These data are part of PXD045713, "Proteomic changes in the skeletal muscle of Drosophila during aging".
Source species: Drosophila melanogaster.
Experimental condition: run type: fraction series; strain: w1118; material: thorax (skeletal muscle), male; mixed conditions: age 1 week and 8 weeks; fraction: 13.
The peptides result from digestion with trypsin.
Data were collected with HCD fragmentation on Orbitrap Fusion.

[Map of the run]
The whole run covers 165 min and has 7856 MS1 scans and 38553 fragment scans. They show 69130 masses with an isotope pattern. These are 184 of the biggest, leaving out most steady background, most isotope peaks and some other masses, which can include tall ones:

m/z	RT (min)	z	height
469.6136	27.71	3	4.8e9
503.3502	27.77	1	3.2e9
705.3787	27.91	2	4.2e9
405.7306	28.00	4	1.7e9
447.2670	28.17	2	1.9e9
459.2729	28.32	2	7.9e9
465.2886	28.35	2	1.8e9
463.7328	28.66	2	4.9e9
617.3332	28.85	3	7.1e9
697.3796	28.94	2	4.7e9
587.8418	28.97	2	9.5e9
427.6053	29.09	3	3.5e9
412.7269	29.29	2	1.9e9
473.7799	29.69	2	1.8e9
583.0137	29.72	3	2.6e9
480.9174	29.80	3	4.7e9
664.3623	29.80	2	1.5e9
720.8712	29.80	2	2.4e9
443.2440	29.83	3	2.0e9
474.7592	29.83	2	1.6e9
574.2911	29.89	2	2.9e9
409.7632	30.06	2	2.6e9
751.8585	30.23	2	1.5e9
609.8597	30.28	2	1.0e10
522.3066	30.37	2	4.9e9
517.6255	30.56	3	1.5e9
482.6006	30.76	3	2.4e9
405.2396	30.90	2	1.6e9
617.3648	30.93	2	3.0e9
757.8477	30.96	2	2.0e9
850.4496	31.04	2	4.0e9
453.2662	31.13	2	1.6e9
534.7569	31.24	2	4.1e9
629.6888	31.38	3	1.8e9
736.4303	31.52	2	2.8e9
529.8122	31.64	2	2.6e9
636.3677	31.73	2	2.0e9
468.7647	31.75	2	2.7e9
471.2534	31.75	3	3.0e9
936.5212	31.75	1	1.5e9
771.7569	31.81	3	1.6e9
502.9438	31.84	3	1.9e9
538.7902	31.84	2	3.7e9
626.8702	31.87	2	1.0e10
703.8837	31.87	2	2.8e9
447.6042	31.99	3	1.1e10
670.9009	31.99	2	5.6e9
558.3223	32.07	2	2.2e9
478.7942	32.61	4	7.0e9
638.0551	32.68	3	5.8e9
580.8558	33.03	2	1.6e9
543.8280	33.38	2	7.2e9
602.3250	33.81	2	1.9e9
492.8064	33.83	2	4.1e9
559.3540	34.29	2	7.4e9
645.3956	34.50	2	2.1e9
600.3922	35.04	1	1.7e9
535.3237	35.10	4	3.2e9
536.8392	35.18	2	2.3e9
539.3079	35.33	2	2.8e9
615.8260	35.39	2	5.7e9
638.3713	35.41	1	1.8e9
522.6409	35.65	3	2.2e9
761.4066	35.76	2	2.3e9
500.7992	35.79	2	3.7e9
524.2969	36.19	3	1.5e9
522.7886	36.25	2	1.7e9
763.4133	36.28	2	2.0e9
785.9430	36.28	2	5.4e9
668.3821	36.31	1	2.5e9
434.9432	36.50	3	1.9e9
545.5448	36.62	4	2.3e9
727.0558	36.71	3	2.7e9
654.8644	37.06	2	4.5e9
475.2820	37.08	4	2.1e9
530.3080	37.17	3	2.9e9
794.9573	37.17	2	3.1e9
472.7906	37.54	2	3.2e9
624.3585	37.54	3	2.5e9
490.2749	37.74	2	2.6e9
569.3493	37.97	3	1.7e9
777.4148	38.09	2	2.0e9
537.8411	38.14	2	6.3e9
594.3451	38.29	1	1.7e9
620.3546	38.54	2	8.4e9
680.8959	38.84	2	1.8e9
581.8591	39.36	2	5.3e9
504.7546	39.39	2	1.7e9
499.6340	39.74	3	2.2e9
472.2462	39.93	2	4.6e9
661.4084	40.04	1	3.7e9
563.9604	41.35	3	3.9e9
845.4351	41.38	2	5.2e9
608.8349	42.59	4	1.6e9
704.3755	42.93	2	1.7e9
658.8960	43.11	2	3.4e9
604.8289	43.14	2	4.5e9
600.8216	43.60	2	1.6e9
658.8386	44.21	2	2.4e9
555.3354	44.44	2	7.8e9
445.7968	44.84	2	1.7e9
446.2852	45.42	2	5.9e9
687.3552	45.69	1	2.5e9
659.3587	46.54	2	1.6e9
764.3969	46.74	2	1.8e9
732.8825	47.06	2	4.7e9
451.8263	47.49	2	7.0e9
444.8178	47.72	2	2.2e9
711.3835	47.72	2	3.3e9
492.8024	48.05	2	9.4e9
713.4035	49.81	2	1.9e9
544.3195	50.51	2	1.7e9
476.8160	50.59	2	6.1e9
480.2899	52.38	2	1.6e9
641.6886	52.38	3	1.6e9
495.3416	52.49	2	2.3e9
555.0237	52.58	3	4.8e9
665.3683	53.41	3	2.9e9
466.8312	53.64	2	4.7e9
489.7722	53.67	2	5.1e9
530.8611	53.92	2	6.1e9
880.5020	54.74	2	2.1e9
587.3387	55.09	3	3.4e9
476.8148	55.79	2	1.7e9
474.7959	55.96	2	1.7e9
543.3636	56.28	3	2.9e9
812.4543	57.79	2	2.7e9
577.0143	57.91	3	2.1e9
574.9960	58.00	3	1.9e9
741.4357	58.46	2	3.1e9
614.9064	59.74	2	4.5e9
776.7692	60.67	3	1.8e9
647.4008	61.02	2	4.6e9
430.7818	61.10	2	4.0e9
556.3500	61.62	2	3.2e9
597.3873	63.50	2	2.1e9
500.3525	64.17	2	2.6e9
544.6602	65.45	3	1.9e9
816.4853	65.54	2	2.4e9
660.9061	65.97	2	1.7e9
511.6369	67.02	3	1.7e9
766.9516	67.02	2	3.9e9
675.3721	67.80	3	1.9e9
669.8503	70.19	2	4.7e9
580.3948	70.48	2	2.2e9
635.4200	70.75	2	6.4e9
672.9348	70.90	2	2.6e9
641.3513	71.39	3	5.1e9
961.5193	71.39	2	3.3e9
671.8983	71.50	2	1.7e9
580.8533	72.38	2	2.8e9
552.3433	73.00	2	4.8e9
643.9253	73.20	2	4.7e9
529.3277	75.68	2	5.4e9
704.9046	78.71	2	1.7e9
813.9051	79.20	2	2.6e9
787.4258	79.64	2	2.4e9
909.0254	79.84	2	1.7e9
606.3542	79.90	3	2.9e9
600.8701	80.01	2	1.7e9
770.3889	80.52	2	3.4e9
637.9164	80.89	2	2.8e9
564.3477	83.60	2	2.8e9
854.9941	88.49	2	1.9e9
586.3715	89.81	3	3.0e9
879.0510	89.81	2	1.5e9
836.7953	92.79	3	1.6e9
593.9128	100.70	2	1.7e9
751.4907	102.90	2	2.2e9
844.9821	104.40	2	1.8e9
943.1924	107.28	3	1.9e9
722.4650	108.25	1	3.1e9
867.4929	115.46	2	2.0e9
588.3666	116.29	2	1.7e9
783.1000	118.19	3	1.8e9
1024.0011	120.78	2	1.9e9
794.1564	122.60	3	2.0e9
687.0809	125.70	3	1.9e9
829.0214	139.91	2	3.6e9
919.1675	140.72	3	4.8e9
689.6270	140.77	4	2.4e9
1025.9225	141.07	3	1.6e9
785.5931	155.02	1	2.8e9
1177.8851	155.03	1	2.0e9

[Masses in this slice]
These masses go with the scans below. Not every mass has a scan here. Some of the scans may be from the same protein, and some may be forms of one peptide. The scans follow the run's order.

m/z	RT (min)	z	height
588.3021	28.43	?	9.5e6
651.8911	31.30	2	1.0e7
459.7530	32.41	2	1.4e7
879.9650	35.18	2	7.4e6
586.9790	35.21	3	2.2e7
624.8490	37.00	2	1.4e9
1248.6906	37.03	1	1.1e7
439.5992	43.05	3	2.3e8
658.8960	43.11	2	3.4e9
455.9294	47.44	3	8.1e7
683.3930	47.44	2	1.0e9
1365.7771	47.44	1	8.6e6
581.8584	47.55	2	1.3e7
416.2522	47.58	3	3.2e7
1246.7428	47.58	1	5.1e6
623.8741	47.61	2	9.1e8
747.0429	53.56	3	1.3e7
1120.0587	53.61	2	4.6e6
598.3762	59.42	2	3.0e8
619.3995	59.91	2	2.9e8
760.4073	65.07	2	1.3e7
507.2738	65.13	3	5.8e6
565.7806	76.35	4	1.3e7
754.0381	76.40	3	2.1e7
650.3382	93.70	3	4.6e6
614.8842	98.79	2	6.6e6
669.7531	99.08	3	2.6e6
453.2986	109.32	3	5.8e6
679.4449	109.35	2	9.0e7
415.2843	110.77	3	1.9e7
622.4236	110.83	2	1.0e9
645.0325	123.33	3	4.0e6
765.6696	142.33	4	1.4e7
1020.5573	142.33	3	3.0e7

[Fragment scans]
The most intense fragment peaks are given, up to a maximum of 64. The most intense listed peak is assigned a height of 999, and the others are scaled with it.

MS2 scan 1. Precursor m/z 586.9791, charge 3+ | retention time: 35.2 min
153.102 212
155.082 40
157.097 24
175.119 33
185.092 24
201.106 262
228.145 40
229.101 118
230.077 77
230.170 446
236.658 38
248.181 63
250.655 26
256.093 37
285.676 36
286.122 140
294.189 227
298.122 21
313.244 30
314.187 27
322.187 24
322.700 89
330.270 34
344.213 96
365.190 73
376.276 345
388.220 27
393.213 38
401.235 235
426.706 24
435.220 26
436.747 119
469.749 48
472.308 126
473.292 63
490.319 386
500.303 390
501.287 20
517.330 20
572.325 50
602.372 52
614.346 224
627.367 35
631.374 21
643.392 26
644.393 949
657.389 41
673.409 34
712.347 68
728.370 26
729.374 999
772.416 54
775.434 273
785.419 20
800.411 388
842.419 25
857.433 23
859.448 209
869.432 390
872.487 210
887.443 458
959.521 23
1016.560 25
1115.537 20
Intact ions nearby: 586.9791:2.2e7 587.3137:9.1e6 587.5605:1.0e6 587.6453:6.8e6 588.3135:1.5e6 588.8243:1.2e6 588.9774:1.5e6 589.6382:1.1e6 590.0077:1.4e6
Match: [TMT6plex]-NGVNDASPMGPNK[TMT6plex]
Estimated probability: 0.99
Ion assignments: 376.28: y1, 490.32: y2, 294.19: y3^2, 644.39: y4, 322.70: y4^2, 775.43: y5, 388.22: y5^2, 872.49: y6, 436.75: y6^2, 959.52: y7, 344.21: b1, 401.24: b2, 500.30: b3, 614.35: b4, 729.37: b5, 800.41: b6, 887.44: b7, 1115.54: b9, 473.29: y2-NH3, 285.68: y3-NH3^2, 627.37: y4-NH3, 314.19: y4-NH3^2, 712.35: b5-NH3, 869.43: b7-H2O, 472.31: a3, 772.42: a6, 859.45: a7, 155.08: internal-GP, 157.10: internal-GV, 185.09: internal-SP, 201.11: internal-PM-CO, 229.10: internal-PM, 230.08: internal-ND, 286.12: internal-PMG, 230.17: intact tag

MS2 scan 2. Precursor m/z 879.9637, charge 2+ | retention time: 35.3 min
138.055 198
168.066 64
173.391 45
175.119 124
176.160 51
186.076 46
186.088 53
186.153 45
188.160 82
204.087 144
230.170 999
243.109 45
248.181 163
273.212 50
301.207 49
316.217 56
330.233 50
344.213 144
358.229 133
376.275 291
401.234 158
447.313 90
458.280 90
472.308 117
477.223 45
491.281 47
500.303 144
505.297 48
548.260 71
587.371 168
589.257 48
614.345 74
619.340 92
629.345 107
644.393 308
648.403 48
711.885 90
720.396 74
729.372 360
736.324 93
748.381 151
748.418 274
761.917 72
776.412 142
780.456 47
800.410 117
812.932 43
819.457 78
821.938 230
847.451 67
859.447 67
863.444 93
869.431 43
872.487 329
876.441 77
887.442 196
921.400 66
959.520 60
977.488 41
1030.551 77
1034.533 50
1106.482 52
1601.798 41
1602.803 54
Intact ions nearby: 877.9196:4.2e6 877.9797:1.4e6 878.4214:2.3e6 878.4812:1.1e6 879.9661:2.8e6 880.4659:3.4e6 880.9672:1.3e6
The same neutral mass as scan 1, at another charge and at about the same time. Shared peaks include that scan's b4, b5, b6, b7, y1, y4, y6 and y7.
Match: [TMT6plex]-NGVNDASPMGPNK[TMT6plex]
Estimated probability: 0.99
Ion assignments: 376.28: y1, 587.37: y3, 644.39: y4, 872.49: y6, 959.52: y7, 1030.55: y8, 344.21: b1, 401.23: b2, 500.30: b3, 614.35: b4, 729.37: b5, 800.41: b6, 887.44: b7, 869.43: b7-H2O, 316.22: a1, 472.31: a3, 859.45: a7, 230.17: intact tag

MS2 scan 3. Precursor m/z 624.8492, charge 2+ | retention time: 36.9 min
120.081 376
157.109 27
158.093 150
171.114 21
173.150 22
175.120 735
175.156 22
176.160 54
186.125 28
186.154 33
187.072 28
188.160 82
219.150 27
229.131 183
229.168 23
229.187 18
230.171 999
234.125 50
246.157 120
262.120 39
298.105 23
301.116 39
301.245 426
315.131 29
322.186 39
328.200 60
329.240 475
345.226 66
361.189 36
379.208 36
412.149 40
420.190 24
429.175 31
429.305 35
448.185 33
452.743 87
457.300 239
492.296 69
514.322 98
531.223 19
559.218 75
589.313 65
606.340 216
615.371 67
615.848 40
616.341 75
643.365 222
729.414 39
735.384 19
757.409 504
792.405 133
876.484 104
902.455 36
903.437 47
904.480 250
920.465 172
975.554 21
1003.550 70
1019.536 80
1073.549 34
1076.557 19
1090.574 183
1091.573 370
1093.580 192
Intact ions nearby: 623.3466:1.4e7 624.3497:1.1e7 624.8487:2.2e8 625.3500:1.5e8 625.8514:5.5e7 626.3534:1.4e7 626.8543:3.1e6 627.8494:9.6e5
Match: [TMT6plex]-VQGENFVAR
Estimated probability: 0.99
Ion assignments: 175.12: y1, 246.16: y2, 345.23: y3, 492.30: y4, 606.34: y5, 735.38: y6, 792.41: y7, 920.47: y8, 329.24: b1, 457.30: b2, 514.32: b3, 643.37: b4, 757.41: b5, 904.48: b6, 1003.55: b7, 157.11: y1-H2O, 158.09: y1-NH3, 229.13: y2-NH3, 328.20: y3-NH3, 589.31: y5-NH3, 902.46: y8-H2O, 903.44: y8-NH3, 301.25: a1, 429.31: a2, 615.37: a4, 729.41: a5, 876.48: a6, 975.55: a7, 615.85: prec-H2O^2, 616.34: prec-NH3^2, 171.11: internal-VA, 187.07: internal-GE, 234.13: internal-NF-CO, 262.12: internal-NF, 301.12: internal-GEN, 315.13: internal-QGE, 361.19: internal-NFV, 429.18: internal-QGEN, 448.19: internal-GENF, 120.08: Imm-F, 230.17: intact tag

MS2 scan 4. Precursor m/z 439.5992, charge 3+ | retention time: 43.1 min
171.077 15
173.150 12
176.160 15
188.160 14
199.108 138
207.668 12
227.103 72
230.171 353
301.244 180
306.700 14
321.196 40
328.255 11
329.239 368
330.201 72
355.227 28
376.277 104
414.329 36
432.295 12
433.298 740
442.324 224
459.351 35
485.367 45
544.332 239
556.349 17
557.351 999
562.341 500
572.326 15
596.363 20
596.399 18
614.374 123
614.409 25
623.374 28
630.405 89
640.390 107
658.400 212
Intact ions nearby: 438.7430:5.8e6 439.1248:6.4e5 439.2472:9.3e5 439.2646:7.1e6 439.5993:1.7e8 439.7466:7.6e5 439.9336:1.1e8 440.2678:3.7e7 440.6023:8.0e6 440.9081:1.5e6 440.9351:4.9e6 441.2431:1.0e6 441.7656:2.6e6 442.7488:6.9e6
Match: [TMT6plex]-VIDTPEGK[TMT6plex]
Estimated probability: 0.99
Ion assignments: 376.28: y1, 433.30: y2, 562.34: y3, 330.20: y4^2, 329.24: b1, 442.32: b2, 557.35: b3, 658.40: b4, 544.33: y3-H2O, 321.20: y4-H2O^2, 640.39: b4-H2O, 301.24: a1, 414.33: a2, 630.41: a4, 199.11: internal-TP, 227.10: internal-PE, 230.17: intact tag

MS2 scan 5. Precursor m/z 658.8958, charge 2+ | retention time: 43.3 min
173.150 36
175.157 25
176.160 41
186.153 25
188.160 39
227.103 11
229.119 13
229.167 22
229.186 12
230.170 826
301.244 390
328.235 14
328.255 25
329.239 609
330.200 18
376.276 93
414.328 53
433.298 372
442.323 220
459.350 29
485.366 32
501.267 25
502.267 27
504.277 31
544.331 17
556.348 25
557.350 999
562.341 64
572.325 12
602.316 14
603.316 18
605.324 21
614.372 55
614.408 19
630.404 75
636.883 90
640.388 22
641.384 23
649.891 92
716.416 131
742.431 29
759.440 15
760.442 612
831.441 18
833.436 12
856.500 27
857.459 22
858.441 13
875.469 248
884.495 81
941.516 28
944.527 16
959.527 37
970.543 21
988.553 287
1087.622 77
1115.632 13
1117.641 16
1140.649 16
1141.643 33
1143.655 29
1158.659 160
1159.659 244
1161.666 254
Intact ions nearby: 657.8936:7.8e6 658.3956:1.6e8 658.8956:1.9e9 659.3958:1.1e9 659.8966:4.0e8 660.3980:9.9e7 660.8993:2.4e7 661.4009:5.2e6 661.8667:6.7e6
The same neutral mass as scan 4, in a different charge state and at about the same time. Recurring here: scan 4's b1, b2, b3, y1, y2, y3 and y4^2.
Match: [TMT6plex]-VIDTPEGK[TMT6plex]
Estimated probability: 0.99
Ion assignments: 376.28: y1, 433.30: y2, 562.34: y3, 330.20: y4^2, 760.44: y5, 875.47: y6, 988.55: y7, 329.24: b1, 442.32: b2, 557.35: b3, 884.50: b6, 941.52: b7, 544.33: y3-H2O, 641.38: y4-H2O, 742.43: y5-H2O, 857.46: y6-H2O, 858.44: y6-NH3, 970.54: y7-H2O, 640.39: b4-H2O, 301.24: a1, 414.33: a2, 856.50: a6, 649.89: prec-H2O^2, 227.10: internal-PE, 229.12: internal-ID, 230.17: intact tag

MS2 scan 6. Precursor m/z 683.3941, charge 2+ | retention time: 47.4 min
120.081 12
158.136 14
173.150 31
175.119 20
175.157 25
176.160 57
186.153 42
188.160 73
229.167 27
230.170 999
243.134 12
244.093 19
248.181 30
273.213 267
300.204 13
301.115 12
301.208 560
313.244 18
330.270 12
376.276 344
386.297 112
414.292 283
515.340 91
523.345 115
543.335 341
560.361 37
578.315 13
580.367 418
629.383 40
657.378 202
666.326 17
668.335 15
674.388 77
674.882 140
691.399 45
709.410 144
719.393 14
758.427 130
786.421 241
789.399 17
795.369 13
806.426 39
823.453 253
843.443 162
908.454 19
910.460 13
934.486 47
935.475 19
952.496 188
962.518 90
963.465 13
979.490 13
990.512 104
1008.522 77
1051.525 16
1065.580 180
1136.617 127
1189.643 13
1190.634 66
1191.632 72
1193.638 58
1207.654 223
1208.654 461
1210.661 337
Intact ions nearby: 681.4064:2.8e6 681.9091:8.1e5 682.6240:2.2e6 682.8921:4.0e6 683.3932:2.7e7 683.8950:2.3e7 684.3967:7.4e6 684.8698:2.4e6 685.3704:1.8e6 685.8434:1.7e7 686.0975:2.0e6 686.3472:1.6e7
Match: [TMT6plex]-ALENEGFK[TMT6plex]
Estimated probability: 0.99
Ion assignments: 376.28: y1, 523.35: y2, 580.37: y3, 709.41: y4, 823.45: y5, 952.50: y6, 1065.58: y7, 301.21: b1, 414.29: b2, 543.34: b3, 657.38: b4, 786.42: b5, 843.44: b6, 990.51: b7, 691.40: y4-H2O, 806.43: y5-NH3, 934.49: y6-H2O, 935.48: y6-NH3, 273.21: a1, 386.30: a2, 515.34: a3, 629.38: a4, 758.43: a5, 962.52: a7, 674.39: prec-H2O^2, 674.88: prec-NH3^2, 243.13: internal-LE, 244.09: internal-EN, 301.12: internal-NEG, 120.08: Imm-F, 230.17: intact tag

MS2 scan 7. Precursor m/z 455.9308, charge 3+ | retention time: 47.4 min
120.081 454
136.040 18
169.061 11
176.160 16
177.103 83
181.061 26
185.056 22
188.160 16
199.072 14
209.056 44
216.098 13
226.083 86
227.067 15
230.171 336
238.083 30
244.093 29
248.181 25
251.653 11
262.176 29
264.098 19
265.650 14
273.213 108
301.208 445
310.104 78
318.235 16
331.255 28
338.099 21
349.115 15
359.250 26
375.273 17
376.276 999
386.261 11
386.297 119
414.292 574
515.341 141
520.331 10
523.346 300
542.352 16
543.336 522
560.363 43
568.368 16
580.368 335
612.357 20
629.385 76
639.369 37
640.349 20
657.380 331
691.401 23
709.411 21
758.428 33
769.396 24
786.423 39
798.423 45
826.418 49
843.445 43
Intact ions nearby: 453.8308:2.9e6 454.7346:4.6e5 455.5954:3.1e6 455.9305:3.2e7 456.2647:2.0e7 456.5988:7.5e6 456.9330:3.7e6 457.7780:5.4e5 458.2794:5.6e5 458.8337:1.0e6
The same neutral mass as scan 6, at another charge and at about the same time. Shared peaks include that scan's b3, b4, b5, b6, y1, y2, y3 and y4.
Match: [TMT6plex]-ALENEGFK[TMT6plex]
Estimated probability: 0.99
Ion assignments: 376.28: y1, 523.35: y2, 262.18: y2^2, 580.37: y3, 709.41: y4, 301.21: b1, 414.29: b2, 543.34: b3, 657.38: b4, 786.42: b5, 843.45: b6, 359.25: y1-NH3, 691.40: y4-H2O, 639.37: b4-H2O, 640.35: b4-NH3, 769.40: b5-NH3, 826.42: b6-NH3, 273.21: a1, 386.30: a2, 515.34: a3, 629.39: a4, 758.43: a5, 216.10: internal-EN-CO, 226.08: internal-EN-H2O, 244.09: internal-EN, 120.08: Imm-F, 230.17: intact tag

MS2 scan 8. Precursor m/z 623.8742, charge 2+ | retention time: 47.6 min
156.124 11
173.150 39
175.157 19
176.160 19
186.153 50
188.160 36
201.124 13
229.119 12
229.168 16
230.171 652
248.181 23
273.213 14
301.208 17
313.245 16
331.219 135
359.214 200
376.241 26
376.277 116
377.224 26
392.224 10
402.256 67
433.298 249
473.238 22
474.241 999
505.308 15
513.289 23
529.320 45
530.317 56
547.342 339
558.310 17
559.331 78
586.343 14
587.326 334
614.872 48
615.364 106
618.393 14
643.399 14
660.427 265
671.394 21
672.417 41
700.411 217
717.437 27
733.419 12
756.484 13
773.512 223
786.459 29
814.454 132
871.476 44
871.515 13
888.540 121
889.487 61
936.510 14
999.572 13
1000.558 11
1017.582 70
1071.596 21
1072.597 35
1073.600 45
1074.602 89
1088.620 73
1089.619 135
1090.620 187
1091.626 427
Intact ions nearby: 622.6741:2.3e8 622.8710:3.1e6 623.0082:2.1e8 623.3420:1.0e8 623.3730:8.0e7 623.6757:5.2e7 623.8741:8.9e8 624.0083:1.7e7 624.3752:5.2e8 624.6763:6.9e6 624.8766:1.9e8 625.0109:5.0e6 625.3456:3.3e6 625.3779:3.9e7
Match: [TMT6plex]-EDILNGK[TMT6plex]
Estimated probability: 0.99
Ion assignments: 376.28: y1, 433.30: y2, 547.34: y3, 660.43: y4, 773.51: y5, 888.54: y6, 359.21: b1, 474.24: b2, 587.33: b3, 700.41: b4, 814.45: b5, 871.48: b6, 530.32: y3-NH3, 643.40: y4-NH3, 756.48: y5-NH3, 871.52: y6-NH3, 331.22: a1, 559.33: a3, 672.42: a4, 786.46: a5, 614.87: prec-H2O^2, 615.36: prec-NH3^2, 201.12: internal-DI-CO, 229.12: internal-DI, 230.17: intact tag

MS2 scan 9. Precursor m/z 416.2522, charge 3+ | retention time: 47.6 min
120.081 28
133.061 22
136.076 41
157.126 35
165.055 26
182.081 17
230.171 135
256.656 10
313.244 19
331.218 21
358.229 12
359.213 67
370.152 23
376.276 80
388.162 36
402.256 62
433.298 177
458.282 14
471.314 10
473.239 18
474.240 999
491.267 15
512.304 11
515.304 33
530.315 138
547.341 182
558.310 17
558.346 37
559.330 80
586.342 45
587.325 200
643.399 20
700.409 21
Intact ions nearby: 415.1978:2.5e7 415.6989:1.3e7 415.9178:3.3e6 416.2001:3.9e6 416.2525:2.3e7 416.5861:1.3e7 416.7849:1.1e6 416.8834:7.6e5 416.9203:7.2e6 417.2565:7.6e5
The same neutral mass as scan 8, at another charge and at about the same time. Recurring here: scan 8's b1, b2, b3, b4, y1, y2 and y3.
Match: [TMT6plex]-EDILNGK[TMT6plex]
Estimated probability: 0.99
Ion assignments: 376.28: y1, 433.30: y2, 547.34: y3, 359.21: b1, 474.24: b2, 587.33: b3, 700.41: b4, 530.32: y3-NH3, 643.40: y4-NH3, 331.22: a1, 559.33: a3, 230.17: intact tag

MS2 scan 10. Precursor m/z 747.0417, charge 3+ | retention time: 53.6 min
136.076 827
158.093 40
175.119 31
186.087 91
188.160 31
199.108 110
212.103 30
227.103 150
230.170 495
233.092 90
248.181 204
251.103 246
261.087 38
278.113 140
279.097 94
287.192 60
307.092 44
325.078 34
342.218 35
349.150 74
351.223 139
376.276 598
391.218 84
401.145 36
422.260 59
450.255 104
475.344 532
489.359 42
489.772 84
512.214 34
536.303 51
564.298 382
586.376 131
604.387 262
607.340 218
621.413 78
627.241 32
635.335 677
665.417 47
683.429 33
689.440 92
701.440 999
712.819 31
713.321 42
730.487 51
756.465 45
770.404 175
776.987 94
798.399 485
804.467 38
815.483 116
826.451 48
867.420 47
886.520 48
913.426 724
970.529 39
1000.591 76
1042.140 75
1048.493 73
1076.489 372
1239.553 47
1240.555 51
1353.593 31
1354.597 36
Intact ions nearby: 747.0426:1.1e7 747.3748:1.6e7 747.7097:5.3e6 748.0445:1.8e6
Match: [TMT6plex]-GYNAYDYYNANPEVK[TMT6plex]
Estimated probability: 0.99
Ion assignments: 376.28: y1, 475.34: y2, 604.39: y3, 701.44: y4, 351.22: y4^2, 815.48: y5, 886.52: y6, 287.19: b1, 450.26: b2, 564.30: b3, 635.34: b4, 798.40: b5, 913.43: b6, 1076.49: b7, 1239.55: b8, 1353.59: b9, 586.38: y3-H2O, 683.43: y4-H2O, 342.22: y4-H2O^2, 422.26: a2, 536.30: a3, 607.34: a4, 770.40: a5, 1048.49: a7, 158.09: internal-NA-CO, 186.09: internal-NA, 199.11: internal-PE-CO, 212.10: internal-NP, 227.10: internal-PE, 251.10: internal-YD-CO, 278.11: internal-YN, 279.10: internal-YD, 349.15: internal-YNA, 512.21: internal-YNAY, 136.08: Imm-Y, 230.17: intact tag, 1240.56: b8 M+1, 1354.60: b9 M+1

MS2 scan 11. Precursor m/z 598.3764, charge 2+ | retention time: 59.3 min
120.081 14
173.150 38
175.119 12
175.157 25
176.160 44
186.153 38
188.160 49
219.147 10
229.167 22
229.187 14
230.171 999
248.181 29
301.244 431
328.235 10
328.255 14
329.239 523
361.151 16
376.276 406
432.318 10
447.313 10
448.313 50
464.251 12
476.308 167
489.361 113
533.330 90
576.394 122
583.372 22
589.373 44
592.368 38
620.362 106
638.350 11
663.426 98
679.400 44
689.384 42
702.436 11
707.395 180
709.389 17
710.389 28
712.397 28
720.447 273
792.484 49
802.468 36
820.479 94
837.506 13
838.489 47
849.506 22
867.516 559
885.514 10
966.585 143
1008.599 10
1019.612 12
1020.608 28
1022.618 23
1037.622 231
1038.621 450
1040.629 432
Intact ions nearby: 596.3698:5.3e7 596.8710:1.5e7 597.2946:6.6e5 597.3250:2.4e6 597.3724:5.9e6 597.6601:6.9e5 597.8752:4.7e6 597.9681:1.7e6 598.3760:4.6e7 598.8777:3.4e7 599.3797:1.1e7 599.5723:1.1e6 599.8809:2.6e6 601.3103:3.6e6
Match: [TMT6plex]-VFGSSIK[TMT6plex]
Estimated probability: 0.99
Ion assignments: 376.28: y1, 489.36: y2, 576.39: y3, 663.43: y4, 720.45: y5, 867.52: y6, 329.24: b1, 476.31: b2, 533.33: b3, 620.36: b4, 707.40: b5, 820.48: b6, 702.44: y5-H2O, 849.51: y6-H2O, 689.38: b5-H2O, 802.47: b6-H2O, 301.24: a1, 448.31: a2, 592.37: a4, 679.40: a5, 792.48: a6, 589.37: prec-H2O^2, 120.08: Imm-F, 230.17: intact tag

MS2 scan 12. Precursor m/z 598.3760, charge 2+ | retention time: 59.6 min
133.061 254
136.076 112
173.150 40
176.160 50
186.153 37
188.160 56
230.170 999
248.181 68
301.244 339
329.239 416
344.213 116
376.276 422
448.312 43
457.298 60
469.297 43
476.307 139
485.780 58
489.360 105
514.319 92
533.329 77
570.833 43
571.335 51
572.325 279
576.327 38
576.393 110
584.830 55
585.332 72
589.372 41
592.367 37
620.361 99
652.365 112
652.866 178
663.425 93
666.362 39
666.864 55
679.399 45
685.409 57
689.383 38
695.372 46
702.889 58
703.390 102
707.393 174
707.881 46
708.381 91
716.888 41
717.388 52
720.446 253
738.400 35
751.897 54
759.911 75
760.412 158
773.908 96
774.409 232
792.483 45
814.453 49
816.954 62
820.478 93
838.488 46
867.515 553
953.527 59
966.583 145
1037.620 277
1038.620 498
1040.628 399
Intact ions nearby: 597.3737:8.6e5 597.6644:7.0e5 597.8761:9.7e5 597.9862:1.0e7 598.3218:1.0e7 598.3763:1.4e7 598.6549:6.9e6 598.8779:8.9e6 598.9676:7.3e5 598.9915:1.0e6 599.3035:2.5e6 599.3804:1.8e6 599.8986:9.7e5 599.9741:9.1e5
The same precursor as scan 11 and at about the same time. Shared peaks include scan 11's b5, b6, y1, y2, y3, y4, y5 and y6.
Match: [TMT6plex]-VFGSSIK[TMT6plex]
Estimated probability: 0.99
Ion assignments: 376.28: y1, 489.36: y2, 576.39: y3, 663.43: y4, 720.45: y5, 867.52: y6, 329.24: b1, 476.31: b2, 533.33: b3, 620.36: b4, 707.39: b5, 820.48: b6, 689.38: b5-H2O, 301.24: a1, 448.31: a2, 592.37: a4, 679.40: a5, 792.48: a6, 589.37: prec-H2O^2, 230.17: intact tag

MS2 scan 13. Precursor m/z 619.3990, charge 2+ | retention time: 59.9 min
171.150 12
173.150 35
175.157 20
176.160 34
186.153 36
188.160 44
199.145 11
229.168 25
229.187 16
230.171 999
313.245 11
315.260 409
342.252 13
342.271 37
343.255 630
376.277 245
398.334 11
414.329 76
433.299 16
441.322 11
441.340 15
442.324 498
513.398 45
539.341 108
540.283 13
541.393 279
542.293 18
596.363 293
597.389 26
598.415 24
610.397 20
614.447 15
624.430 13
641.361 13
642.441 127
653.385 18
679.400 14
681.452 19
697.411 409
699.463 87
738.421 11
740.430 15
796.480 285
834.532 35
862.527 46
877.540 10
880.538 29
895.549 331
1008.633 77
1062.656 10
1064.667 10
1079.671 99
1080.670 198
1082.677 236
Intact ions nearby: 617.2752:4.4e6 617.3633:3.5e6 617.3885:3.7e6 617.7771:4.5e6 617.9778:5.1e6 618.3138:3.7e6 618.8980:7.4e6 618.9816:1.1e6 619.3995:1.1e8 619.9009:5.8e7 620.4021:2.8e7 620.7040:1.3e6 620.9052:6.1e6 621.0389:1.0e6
Match: [TMT6plex]-IVVTGYK[TMT6plex]
Estimated probability: 0.99
Ion assignments: 376.28: y1, 539.34: y2, 596.36: y3, 697.41: y4, 796.48: y5, 895.55: y6, 343.26: b1, 442.32: b2, 541.39: b3, 642.44: b4, 699.46: b5, 862.53: b6, 679.40: y4-H2O, 877.54: y6-H2O, 624.43: b4-H2O, 681.45: b5-H2O, 315.26: a1, 414.33: a2, 513.40: a3, 614.45: a4, 834.53: a6, 610.40: prec-H2O^2, 171.15: internal-VV-CO, 199.15: internal-VV, 230.17: intact tag

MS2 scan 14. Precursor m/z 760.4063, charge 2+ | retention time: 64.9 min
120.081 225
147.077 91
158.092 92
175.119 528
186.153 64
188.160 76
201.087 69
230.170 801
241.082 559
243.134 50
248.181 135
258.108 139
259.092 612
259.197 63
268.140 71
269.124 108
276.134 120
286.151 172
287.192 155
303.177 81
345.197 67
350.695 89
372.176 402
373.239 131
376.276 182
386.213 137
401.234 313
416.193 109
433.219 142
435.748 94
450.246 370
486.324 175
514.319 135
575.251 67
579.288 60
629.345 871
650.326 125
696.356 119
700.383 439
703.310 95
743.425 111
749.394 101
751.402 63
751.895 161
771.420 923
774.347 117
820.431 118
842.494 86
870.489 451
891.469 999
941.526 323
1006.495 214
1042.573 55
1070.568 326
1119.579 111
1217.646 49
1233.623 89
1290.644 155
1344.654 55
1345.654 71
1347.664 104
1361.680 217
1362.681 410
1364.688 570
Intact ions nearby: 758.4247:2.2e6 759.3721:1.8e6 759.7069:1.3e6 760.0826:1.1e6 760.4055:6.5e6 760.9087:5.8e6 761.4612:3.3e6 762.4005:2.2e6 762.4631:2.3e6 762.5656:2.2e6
Match: [TMT6plex]-GNLDAAVAEFQR
Estimated probability: 0.99
Ion assignments: 175.12: y1, 303.18: y2, 450.25: y3, 579.29: y4, 650.33: y5, 749.39: y6, 820.43: y7, 891.47: y8, 1006.50: y9, 1119.58: y10, 1233.62: y11, 287.19: b1, 401.23: b2, 514.32: b3, 629.35: b4, 700.38: b5, 771.42: b6, 870.49: b7, 941.53: b8, 1070.57: b9, 1217.65: b10, 158.09: y1-NH3, 286.15: y2-NH3, 433.22: y3-NH3, 259.20: a1, 373.24: a2, 486.32: a3, 743.43: a6, 842.49: a7, 1042.57: a9, 751.40: prec-H2O^2, 751.90: prec-NH3^2, 201.09: internal-AE, 258.11: internal-DAA, 276.13: internal-FQ, 120.08: Imm-F, 230.17: intact tag

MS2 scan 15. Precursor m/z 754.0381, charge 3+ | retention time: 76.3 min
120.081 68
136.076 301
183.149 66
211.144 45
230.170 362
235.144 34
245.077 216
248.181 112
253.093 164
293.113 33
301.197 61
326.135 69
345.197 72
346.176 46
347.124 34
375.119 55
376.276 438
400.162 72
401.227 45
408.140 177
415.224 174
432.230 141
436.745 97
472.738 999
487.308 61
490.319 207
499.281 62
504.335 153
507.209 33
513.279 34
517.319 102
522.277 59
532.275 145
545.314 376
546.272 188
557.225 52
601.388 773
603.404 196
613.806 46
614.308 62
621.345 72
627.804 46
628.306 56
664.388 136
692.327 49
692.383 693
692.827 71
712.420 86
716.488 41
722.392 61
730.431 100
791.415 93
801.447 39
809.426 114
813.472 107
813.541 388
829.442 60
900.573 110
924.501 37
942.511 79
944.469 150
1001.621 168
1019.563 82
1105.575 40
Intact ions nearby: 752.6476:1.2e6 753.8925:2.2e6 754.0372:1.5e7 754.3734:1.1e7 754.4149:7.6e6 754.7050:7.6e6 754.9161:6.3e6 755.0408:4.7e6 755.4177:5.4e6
Match: [TMT6plex]-DSLFHDFYEM[Oxidation]EPQK[TMT6plex]
Estimated probability: 0.99
Ion assignments: 376.28: y1, 504.34: y2, 601.39: y3, 301.20: y3^2, 730.43: y4, 345.20: b1, 432.23: b2, 545.31: b3, 692.38: b4, 829.44: b5, 415.22: b5^2, 944.47: b6, 472.74: b6^2, 546.27: b7^2, 627.80: b8^2, 692.33: b9^2, 487.31: y2-NH3, 712.42: y4-H2O, 813.47: y5-CH4SO, 942.51: y6-CH4SO, 1105.58: y7-CH4SO, 517.32: a3, 664.39: a4, 801.45: a5, 253.09: internal-HD, 293.11: internal-YE, 400.16: internal-FHD, 120.08: Imm-F, 136.08: Imm-Y, 230.17: intact tag, 628.31: b8^2 M+1, 692.83: b9^2 M+1

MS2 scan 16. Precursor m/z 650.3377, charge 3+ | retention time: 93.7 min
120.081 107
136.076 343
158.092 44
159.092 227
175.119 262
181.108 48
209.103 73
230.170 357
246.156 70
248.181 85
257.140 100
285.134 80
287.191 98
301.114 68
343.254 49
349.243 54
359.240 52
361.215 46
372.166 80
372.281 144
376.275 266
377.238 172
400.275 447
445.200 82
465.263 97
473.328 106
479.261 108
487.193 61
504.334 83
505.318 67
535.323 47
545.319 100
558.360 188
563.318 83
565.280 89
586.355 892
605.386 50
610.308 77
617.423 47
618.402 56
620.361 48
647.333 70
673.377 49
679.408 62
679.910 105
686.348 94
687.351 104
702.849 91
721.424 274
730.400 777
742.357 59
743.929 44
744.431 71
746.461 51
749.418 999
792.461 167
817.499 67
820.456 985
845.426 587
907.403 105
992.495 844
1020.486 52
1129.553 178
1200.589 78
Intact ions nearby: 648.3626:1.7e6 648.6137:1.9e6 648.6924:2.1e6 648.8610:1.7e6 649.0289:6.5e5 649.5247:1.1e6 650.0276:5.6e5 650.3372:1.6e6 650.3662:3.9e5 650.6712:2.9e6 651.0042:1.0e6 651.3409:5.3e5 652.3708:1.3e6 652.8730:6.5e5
Match: [TMT6plex]-GLWYAHFDGQWIAR
Estimated probability: 0.99
Ion assignments: 175.12: y1, 246.16: y2, 359.24: y3, 545.32: y4, 673.38: y5, 730.40: y6, 845.43: y7, 992.50: y8, 1129.55: y9, 565.28: y9^2, 1200.59: y10, 287.19: b1, 400.28: b2, 586.36: b3, 749.42: b4, 820.46: b5, 479.26: b6^2, 610.31: b8^2, 702.85: b10^2, 158.09: y1-NH3, 372.28: a2, 558.36: a3, 721.42: a4, 792.46: a5, 181.11: internal-AH-CO, 209.10: internal-AH, 257.14: internal-HF-CO, 285.13: internal-HF, 301.11: internal-DGQ, 372.17: internal-YAH, 487.19: internal-DGQW, 120.08: Imm-F, 136.08: Imm-Y, 159.09: Imm-W, 230.17: intact tag

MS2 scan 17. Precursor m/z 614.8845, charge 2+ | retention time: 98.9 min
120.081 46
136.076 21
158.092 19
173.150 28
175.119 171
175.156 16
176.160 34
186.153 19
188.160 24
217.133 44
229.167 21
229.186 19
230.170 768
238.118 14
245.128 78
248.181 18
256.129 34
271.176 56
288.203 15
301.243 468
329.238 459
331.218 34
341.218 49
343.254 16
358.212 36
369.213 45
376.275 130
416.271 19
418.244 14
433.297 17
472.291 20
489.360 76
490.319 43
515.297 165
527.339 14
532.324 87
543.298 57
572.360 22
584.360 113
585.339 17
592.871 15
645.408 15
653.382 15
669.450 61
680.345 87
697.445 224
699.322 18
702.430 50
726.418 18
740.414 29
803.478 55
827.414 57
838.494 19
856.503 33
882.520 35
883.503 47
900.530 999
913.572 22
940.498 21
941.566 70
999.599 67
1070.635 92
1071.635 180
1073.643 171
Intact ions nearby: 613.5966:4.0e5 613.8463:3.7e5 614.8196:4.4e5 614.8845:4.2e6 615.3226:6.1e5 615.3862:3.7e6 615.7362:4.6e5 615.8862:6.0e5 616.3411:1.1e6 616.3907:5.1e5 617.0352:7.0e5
Match: [TMT6plex]-VPTGLPFIR
Estimated probability: 0.99
Ion assignments: 175.12: y1, 288.20: y2, 532.32: y4, 645.41: y5, 702.43: y6, 803.48: y7, 900.53: y8, 329.24: b1, 527.34: b3, 584.36: b4, 697.45: b5, 941.57: b7, 158.09: y1-NH3, 271.18: y2-NH3, 418.24: y3-NH3, 515.30: y4-NH3, 882.52: y8-H2O, 883.50: y8-NH3, 301.24: a1, 669.45: a5, 913.57: a7, 217.13: internal-PF-CO, 238.12: internal-PTG-H2O, 245.13: internal-PF, 256.13: internal-PTG, 358.21: internal-LPF, 369.21: internal-PTGL, 120.08: Imm-F, 230.17: intact tag

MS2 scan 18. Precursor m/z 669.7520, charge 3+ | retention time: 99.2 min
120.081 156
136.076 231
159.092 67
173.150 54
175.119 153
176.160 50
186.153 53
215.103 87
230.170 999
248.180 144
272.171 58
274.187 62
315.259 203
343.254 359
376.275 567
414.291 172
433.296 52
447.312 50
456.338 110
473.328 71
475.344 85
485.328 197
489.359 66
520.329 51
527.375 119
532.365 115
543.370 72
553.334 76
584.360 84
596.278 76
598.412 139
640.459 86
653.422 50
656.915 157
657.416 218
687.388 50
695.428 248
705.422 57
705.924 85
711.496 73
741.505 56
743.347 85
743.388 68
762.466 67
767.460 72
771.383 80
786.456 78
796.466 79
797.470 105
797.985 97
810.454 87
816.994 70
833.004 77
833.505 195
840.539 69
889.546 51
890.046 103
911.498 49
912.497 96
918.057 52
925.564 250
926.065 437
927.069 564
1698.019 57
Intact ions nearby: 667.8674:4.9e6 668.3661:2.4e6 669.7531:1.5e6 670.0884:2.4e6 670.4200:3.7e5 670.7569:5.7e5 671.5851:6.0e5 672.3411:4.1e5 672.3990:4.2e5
Match: [TMT6plex]-LAAILEK[TMT6plex]DYGVK[TMT6plex]
Estimated probability: 0.99
Ion assignments: 376.28: y1, 475.34: y2, 532.37: y3, 695.43: y4, 810.45: y5, 584.36: y6^2, 705.42: y8^2, 833.00: y11^2, 343.25: b1, 414.29: b2, 485.33: b3, 598.41: b4, 711.50: b5, 840.54: b6, 656.92: b8^2, 315.26: a1, 136.08: Imm-Y, 230.17: intact tag, 657.42: b8^2 M+1, 705.92: y8^2 M+1

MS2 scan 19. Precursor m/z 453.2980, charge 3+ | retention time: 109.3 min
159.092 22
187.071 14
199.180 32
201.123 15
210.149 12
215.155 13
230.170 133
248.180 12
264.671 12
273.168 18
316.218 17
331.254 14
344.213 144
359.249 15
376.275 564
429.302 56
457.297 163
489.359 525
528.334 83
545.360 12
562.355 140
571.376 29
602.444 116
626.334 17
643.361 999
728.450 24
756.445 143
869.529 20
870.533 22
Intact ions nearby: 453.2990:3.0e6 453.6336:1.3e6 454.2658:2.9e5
Match: [TMT6plex]-NIADILLK[TMT6plex]
Estimated probability: 0.99
Ion assignments: 376.28: y1, 489.36: y2, 602.44: y3, 344.21: b1, 457.30: b2, 528.33: b3, 643.36: b4, 756.45: b5, 869.53: b6, 359.25: y1-NH3, 626.33: b4-NH3, 316.22: a1, 429.30: a2, 728.45: a5, 187.07: internal-AD, 230.17: intact tag, 870.53: b6 M+1

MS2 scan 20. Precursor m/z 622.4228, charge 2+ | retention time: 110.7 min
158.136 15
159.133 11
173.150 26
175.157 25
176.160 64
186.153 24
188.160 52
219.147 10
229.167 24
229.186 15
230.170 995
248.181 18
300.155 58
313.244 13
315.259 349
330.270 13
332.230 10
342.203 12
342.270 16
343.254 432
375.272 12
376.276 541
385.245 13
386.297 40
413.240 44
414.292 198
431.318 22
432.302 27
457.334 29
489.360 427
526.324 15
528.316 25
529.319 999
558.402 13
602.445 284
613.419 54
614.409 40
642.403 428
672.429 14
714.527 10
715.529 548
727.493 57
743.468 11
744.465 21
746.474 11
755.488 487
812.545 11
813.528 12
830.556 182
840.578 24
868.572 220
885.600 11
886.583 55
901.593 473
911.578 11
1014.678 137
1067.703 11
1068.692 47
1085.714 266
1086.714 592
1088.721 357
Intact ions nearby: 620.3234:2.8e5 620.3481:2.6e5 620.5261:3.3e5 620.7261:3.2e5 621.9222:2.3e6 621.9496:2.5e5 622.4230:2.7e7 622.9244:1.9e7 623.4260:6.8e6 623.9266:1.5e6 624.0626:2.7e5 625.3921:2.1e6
Relative to scan 19, the neutral mass is about 114.04 Da lighter. Recurring here: scan 19's y1, y2 and y3. Shifted by that mass: scan 19's b2 to 343.25 (b1 here), b3 to 414.29 (b2 here), b4 to 529.32 (b3 here), b5 to 642.40 (b4 here), b6 to 755.49 (b5 here).
Match: [TMT6plex]-IADILLK[TMT6plex]
Estimated probability: 0.80
Also possible: [TMT6plex]-IADLLLK[TMT6plex], probability 0.10; [TMT6plex]-IADIIIK[TMT6plex], probability 0.10
Ion assignments (best match): 376.28: y1, 489.36: y2, 602.45: y3, 715.53: y4, 830.56: y5, 901.59: y6, 343.25: b1, 414.29: b2, 529.32: b3, 642.40: b4, 755.49: b5, 868.57: b6, 812.55: y5-H2O, 813.53: y5-NH3, 315.26: a1, 386.30: a2, 614.41: a4, 727.49: a5, 840.58: a6, 613.42: prec-H2O^2, 300.16: internal-ADI, 342.20: internal-DIL, 413.24: internal-ADIL, 230.17: intact tag

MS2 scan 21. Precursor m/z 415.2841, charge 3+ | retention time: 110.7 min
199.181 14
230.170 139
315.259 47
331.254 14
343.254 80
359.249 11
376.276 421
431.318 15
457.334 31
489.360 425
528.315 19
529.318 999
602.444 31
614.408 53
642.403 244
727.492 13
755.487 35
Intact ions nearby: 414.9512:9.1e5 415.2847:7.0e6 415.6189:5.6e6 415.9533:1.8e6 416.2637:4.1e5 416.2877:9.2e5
Against scan 19, this peptide measures about 114.04 Da lighter. Recurring here: scan 19's y1, y2 and y3. Moved by the same mass: scan 19's b2 to 343.25 (b1 here), b4 to 529.32 (b3 here), b5 to 642.40 (b4 here), b6 to 755.49 (b5 here).
Match: [TMT6plex]-IADILLK[TMT6plex]
Estimated probability: 0.80
Also possible: [TMT6plex]-IADLLLK[TMT6plex], probability 0.10; [TMT6plex]-IADIIIK[TMT6plex], probability 0.10
Ion assignments (best match): 376.28: y1, 489.36: y2, 602.44: y3, 343.25: b1, 529.32: b3, 642.40: b4, 755.49: b5, 359.25: y1-NH3, 315.26: a1, 614.41: a4, 727.49: a5, 230.17: intact tag

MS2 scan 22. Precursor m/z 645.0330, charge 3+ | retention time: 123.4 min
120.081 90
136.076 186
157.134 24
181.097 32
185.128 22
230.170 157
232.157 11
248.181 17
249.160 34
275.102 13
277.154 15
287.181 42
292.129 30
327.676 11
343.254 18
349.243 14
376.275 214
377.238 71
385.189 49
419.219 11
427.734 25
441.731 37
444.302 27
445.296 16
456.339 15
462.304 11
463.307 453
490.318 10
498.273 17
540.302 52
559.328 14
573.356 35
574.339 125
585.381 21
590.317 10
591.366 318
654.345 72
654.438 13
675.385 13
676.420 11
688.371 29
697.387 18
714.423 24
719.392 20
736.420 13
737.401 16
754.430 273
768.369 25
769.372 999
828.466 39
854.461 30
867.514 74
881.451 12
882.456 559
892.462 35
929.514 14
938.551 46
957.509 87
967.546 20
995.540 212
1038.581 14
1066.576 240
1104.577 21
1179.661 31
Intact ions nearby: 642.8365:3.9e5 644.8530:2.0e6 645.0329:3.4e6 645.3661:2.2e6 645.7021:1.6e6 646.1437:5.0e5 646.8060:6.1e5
Match: [TMT6plex]-FYNDILALYQSK[TMT6plex]
Estimated probability: 0.99
Ion assignments: 376.28: y1, 463.31: y2, 232.16: y2^2, 591.37: y3, 754.43: y4, 867.51: y5, 938.55: y6, 377.24: b1, 540.30: b2, 654.35: b3, 769.37: b4, 882.46: b5, 995.54: b6, 1066.58: b7, 1179.66: b8, 445.30: y2-H2O, 573.36: y3-H2O, 574.34: y3-NH3, 287.18: y3-H2O^2, 736.42: y4-H2O, 737.40: y4-NH3, 349.24: a1, 854.46: a5, 967.55: a6, 1038.58: a7, 157.13: internal-LA-CO, 185.13: internal-LA, 249.16: internal-LY-CO, 277.15: internal-LY, 292.13: internal-YQ, 120.08: Imm-F, 136.08: Imm-Y, 230.17: intact tag

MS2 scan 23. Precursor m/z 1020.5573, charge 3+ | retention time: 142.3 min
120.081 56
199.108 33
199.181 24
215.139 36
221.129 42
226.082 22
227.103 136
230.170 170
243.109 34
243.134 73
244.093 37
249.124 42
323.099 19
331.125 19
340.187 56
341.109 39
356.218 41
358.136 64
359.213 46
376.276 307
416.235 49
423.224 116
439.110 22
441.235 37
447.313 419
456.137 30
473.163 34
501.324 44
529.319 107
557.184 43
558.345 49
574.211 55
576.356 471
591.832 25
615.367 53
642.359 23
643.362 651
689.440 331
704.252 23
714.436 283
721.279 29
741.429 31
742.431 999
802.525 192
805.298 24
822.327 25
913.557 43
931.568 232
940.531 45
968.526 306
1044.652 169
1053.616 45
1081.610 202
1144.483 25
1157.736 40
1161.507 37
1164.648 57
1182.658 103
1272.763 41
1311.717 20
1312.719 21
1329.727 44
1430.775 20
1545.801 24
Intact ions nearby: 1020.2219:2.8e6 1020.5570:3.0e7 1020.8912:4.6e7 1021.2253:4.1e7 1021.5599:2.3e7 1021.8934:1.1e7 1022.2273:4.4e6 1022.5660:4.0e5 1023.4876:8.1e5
Match: [TMT6plex]-EGLNVPEITFTDNQDIIELIEAK[TMT6plex]
Estimated probability: 0.99
Ion assignments: 376.28: y1, 447.31: y2, 576.36: y3, 689.44: y4, 802.53: y5, 931.57: y6, 1044.65: y7, 1157.74: y8, 1272.76: y9, 359.21: b1, 416.24: b2, 529.32: b3, 643.36: b4, 742.43: b5, 968.53: b7, 1081.61: b8, 1182.66: b9, 1329.73: b10, 1430.78: b11, 1545.80: b12, 558.35: y3-H2O, 913.56: y6-H2O, 1164.65: b9-H2O, 1311.72: b10-H2O, 501.32: a3, 615.37: a4, 714.44: a5, 940.53: a7, 1053.62: a8, 199.11: internal-PE-CO, 215.14: internal-IT, 221.13: internal-TF-CO, 227.10: internal-PE, 243.11: internal-NQ, 243.13: internal-EI, 244.09: internal-QD, 249.12: internal-TF, 331.13: internal-TDN, 340.19: internal-PEI, 356.22: internal-IIE, 358.14: internal-DNQ, 441.24: internal-PEIT, 473.16: internal-DNQD, 120.08: Imm-F, 230.17: intact tag, 1312.72: b10-H2O M+1

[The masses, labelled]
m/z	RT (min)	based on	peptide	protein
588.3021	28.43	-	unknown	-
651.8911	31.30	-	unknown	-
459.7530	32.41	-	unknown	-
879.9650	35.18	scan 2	[TMT6plex]-NGVNDASPMGPNK[TMT6plex]	jar
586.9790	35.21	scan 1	[TMT6plex]-NGVNDASPMGPNK[TMT6plex]	jar
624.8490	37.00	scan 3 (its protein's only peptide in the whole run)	[TMT6plex]-VQGENFVAR	BaraA1 (rests on one peptide)
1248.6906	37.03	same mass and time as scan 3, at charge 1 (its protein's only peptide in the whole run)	[TMT6plex]-VQGENFVAR	BaraA1 (rests on one peptide)
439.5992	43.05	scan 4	[TMT6plex]-VIDTPEGK[TMT6plex]	Glyp
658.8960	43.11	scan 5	[TMT6plex]-VIDTPEGK[TMT6plex]	Glyp
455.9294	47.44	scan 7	[TMT6plex]-ALENEGFK[TMT6plex]	Nfs1
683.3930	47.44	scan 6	[TMT6plex]-ALENEGFK[TMT6plex]	Nfs1
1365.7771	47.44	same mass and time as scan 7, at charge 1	[TMT6plex]-ALENEGFK[TMT6plex]	Nfs1
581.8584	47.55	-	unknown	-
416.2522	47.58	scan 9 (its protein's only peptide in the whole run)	[TMT6plex]-EDILNGK[TMT6plex]	Hex-A (rests on one peptide)
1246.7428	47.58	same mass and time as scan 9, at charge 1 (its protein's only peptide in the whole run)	[TMT6plex]-EDILNGK[TMT6plex]	Hex-A (rests on one peptide)
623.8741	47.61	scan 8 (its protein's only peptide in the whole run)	[TMT6plex]-EDILNGK[TMT6plex]	Hex-A (rests on one peptide)
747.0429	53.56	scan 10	[TMT6plex]-GYNAYDYYNANPEVK[TMT6plex]	Glyp
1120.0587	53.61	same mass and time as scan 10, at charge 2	[TMT6plex]-GYNAYDYYNANPEVK[TMT6plex]	Glyp
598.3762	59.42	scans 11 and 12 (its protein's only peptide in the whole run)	[TMT6plex]-VFGSSIK[TMT6plex]	CCT2 (rests on one peptide)
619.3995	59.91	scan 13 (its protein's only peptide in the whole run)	[TMT6plex]-IVVTGYK[TMT6plex]	CG1354 (rests on one peptide)
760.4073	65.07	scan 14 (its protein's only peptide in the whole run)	[TMT6plex]-GNLDAAVAEFQR	MIP04818p (C3KGM3) (rests on one peptide)
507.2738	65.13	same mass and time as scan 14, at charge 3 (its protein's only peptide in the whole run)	[TMT6plex]-GNLDAAVAEFQR	MIP04818p (C3KGM3) (rests on one peptide)
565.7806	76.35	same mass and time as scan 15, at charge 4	[TMT6plex]-DSLFHDFYEM[Oxidation]EPQK[TMT6plex]	Glyp
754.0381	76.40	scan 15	[TMT6plex]-DSLFHDFYEM[Oxidation]EPQK[TMT6plex]	Glyp
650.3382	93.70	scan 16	[TMT6plex]-GLWYAHFDGQWIAR	jar
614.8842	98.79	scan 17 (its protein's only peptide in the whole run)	[TMT6plex]-VPTGLPFIR	Icmt (rests on one peptide)
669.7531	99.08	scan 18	[TMT6plex]-LAAILEK[TMT6plex]DYGVK[TMT6plex]	Glyp
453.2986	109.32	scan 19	[TMT6plex]-NIADILLK[TMT6plex]	Glyp
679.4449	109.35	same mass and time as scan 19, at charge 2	[TMT6plex]-NIADILLK[TMT6plex]	Glyp
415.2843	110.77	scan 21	[TMT6plex]-IADILLK[TMT6plex] (I or L uncertain)	Glyp (or a close relative)
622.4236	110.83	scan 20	[TMT6plex]-IADILLK[TMT6plex] (I or L uncertain)	Glyp (or a close relative)
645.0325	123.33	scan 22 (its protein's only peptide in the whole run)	[TMT6plex]-FYNDILALYQSK[TMT6plex]	Gle1 (rests on one peptide)
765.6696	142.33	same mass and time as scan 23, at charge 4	[TMT6plex]-EGLNVPEITFTDNQDIIELIEAK[TMT6plex]	jar
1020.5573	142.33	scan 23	[TMT6plex]-EGLNVPEITFTDNQDIIELIEAK[TMT6plex]	jar

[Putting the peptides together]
- Scans 1, 2, 16 and 23: 3 peptides of Myosin heavy chain 95F (jar, Q01989). These scans cover residues 499-521, 1032-1044 and 1164-1177 of its 1253 residues.
- Scans 4, 5, 10, 15, 18, 19, 20 and 21: 6 peptides of Glycogen phosphorylase (Glyp, Q9XTL9). These scans cover residues 207-214, 466-479, 546-557, 726-740 and 761-768 of its 844 residues. 1 of the peptides could also come from a close relative.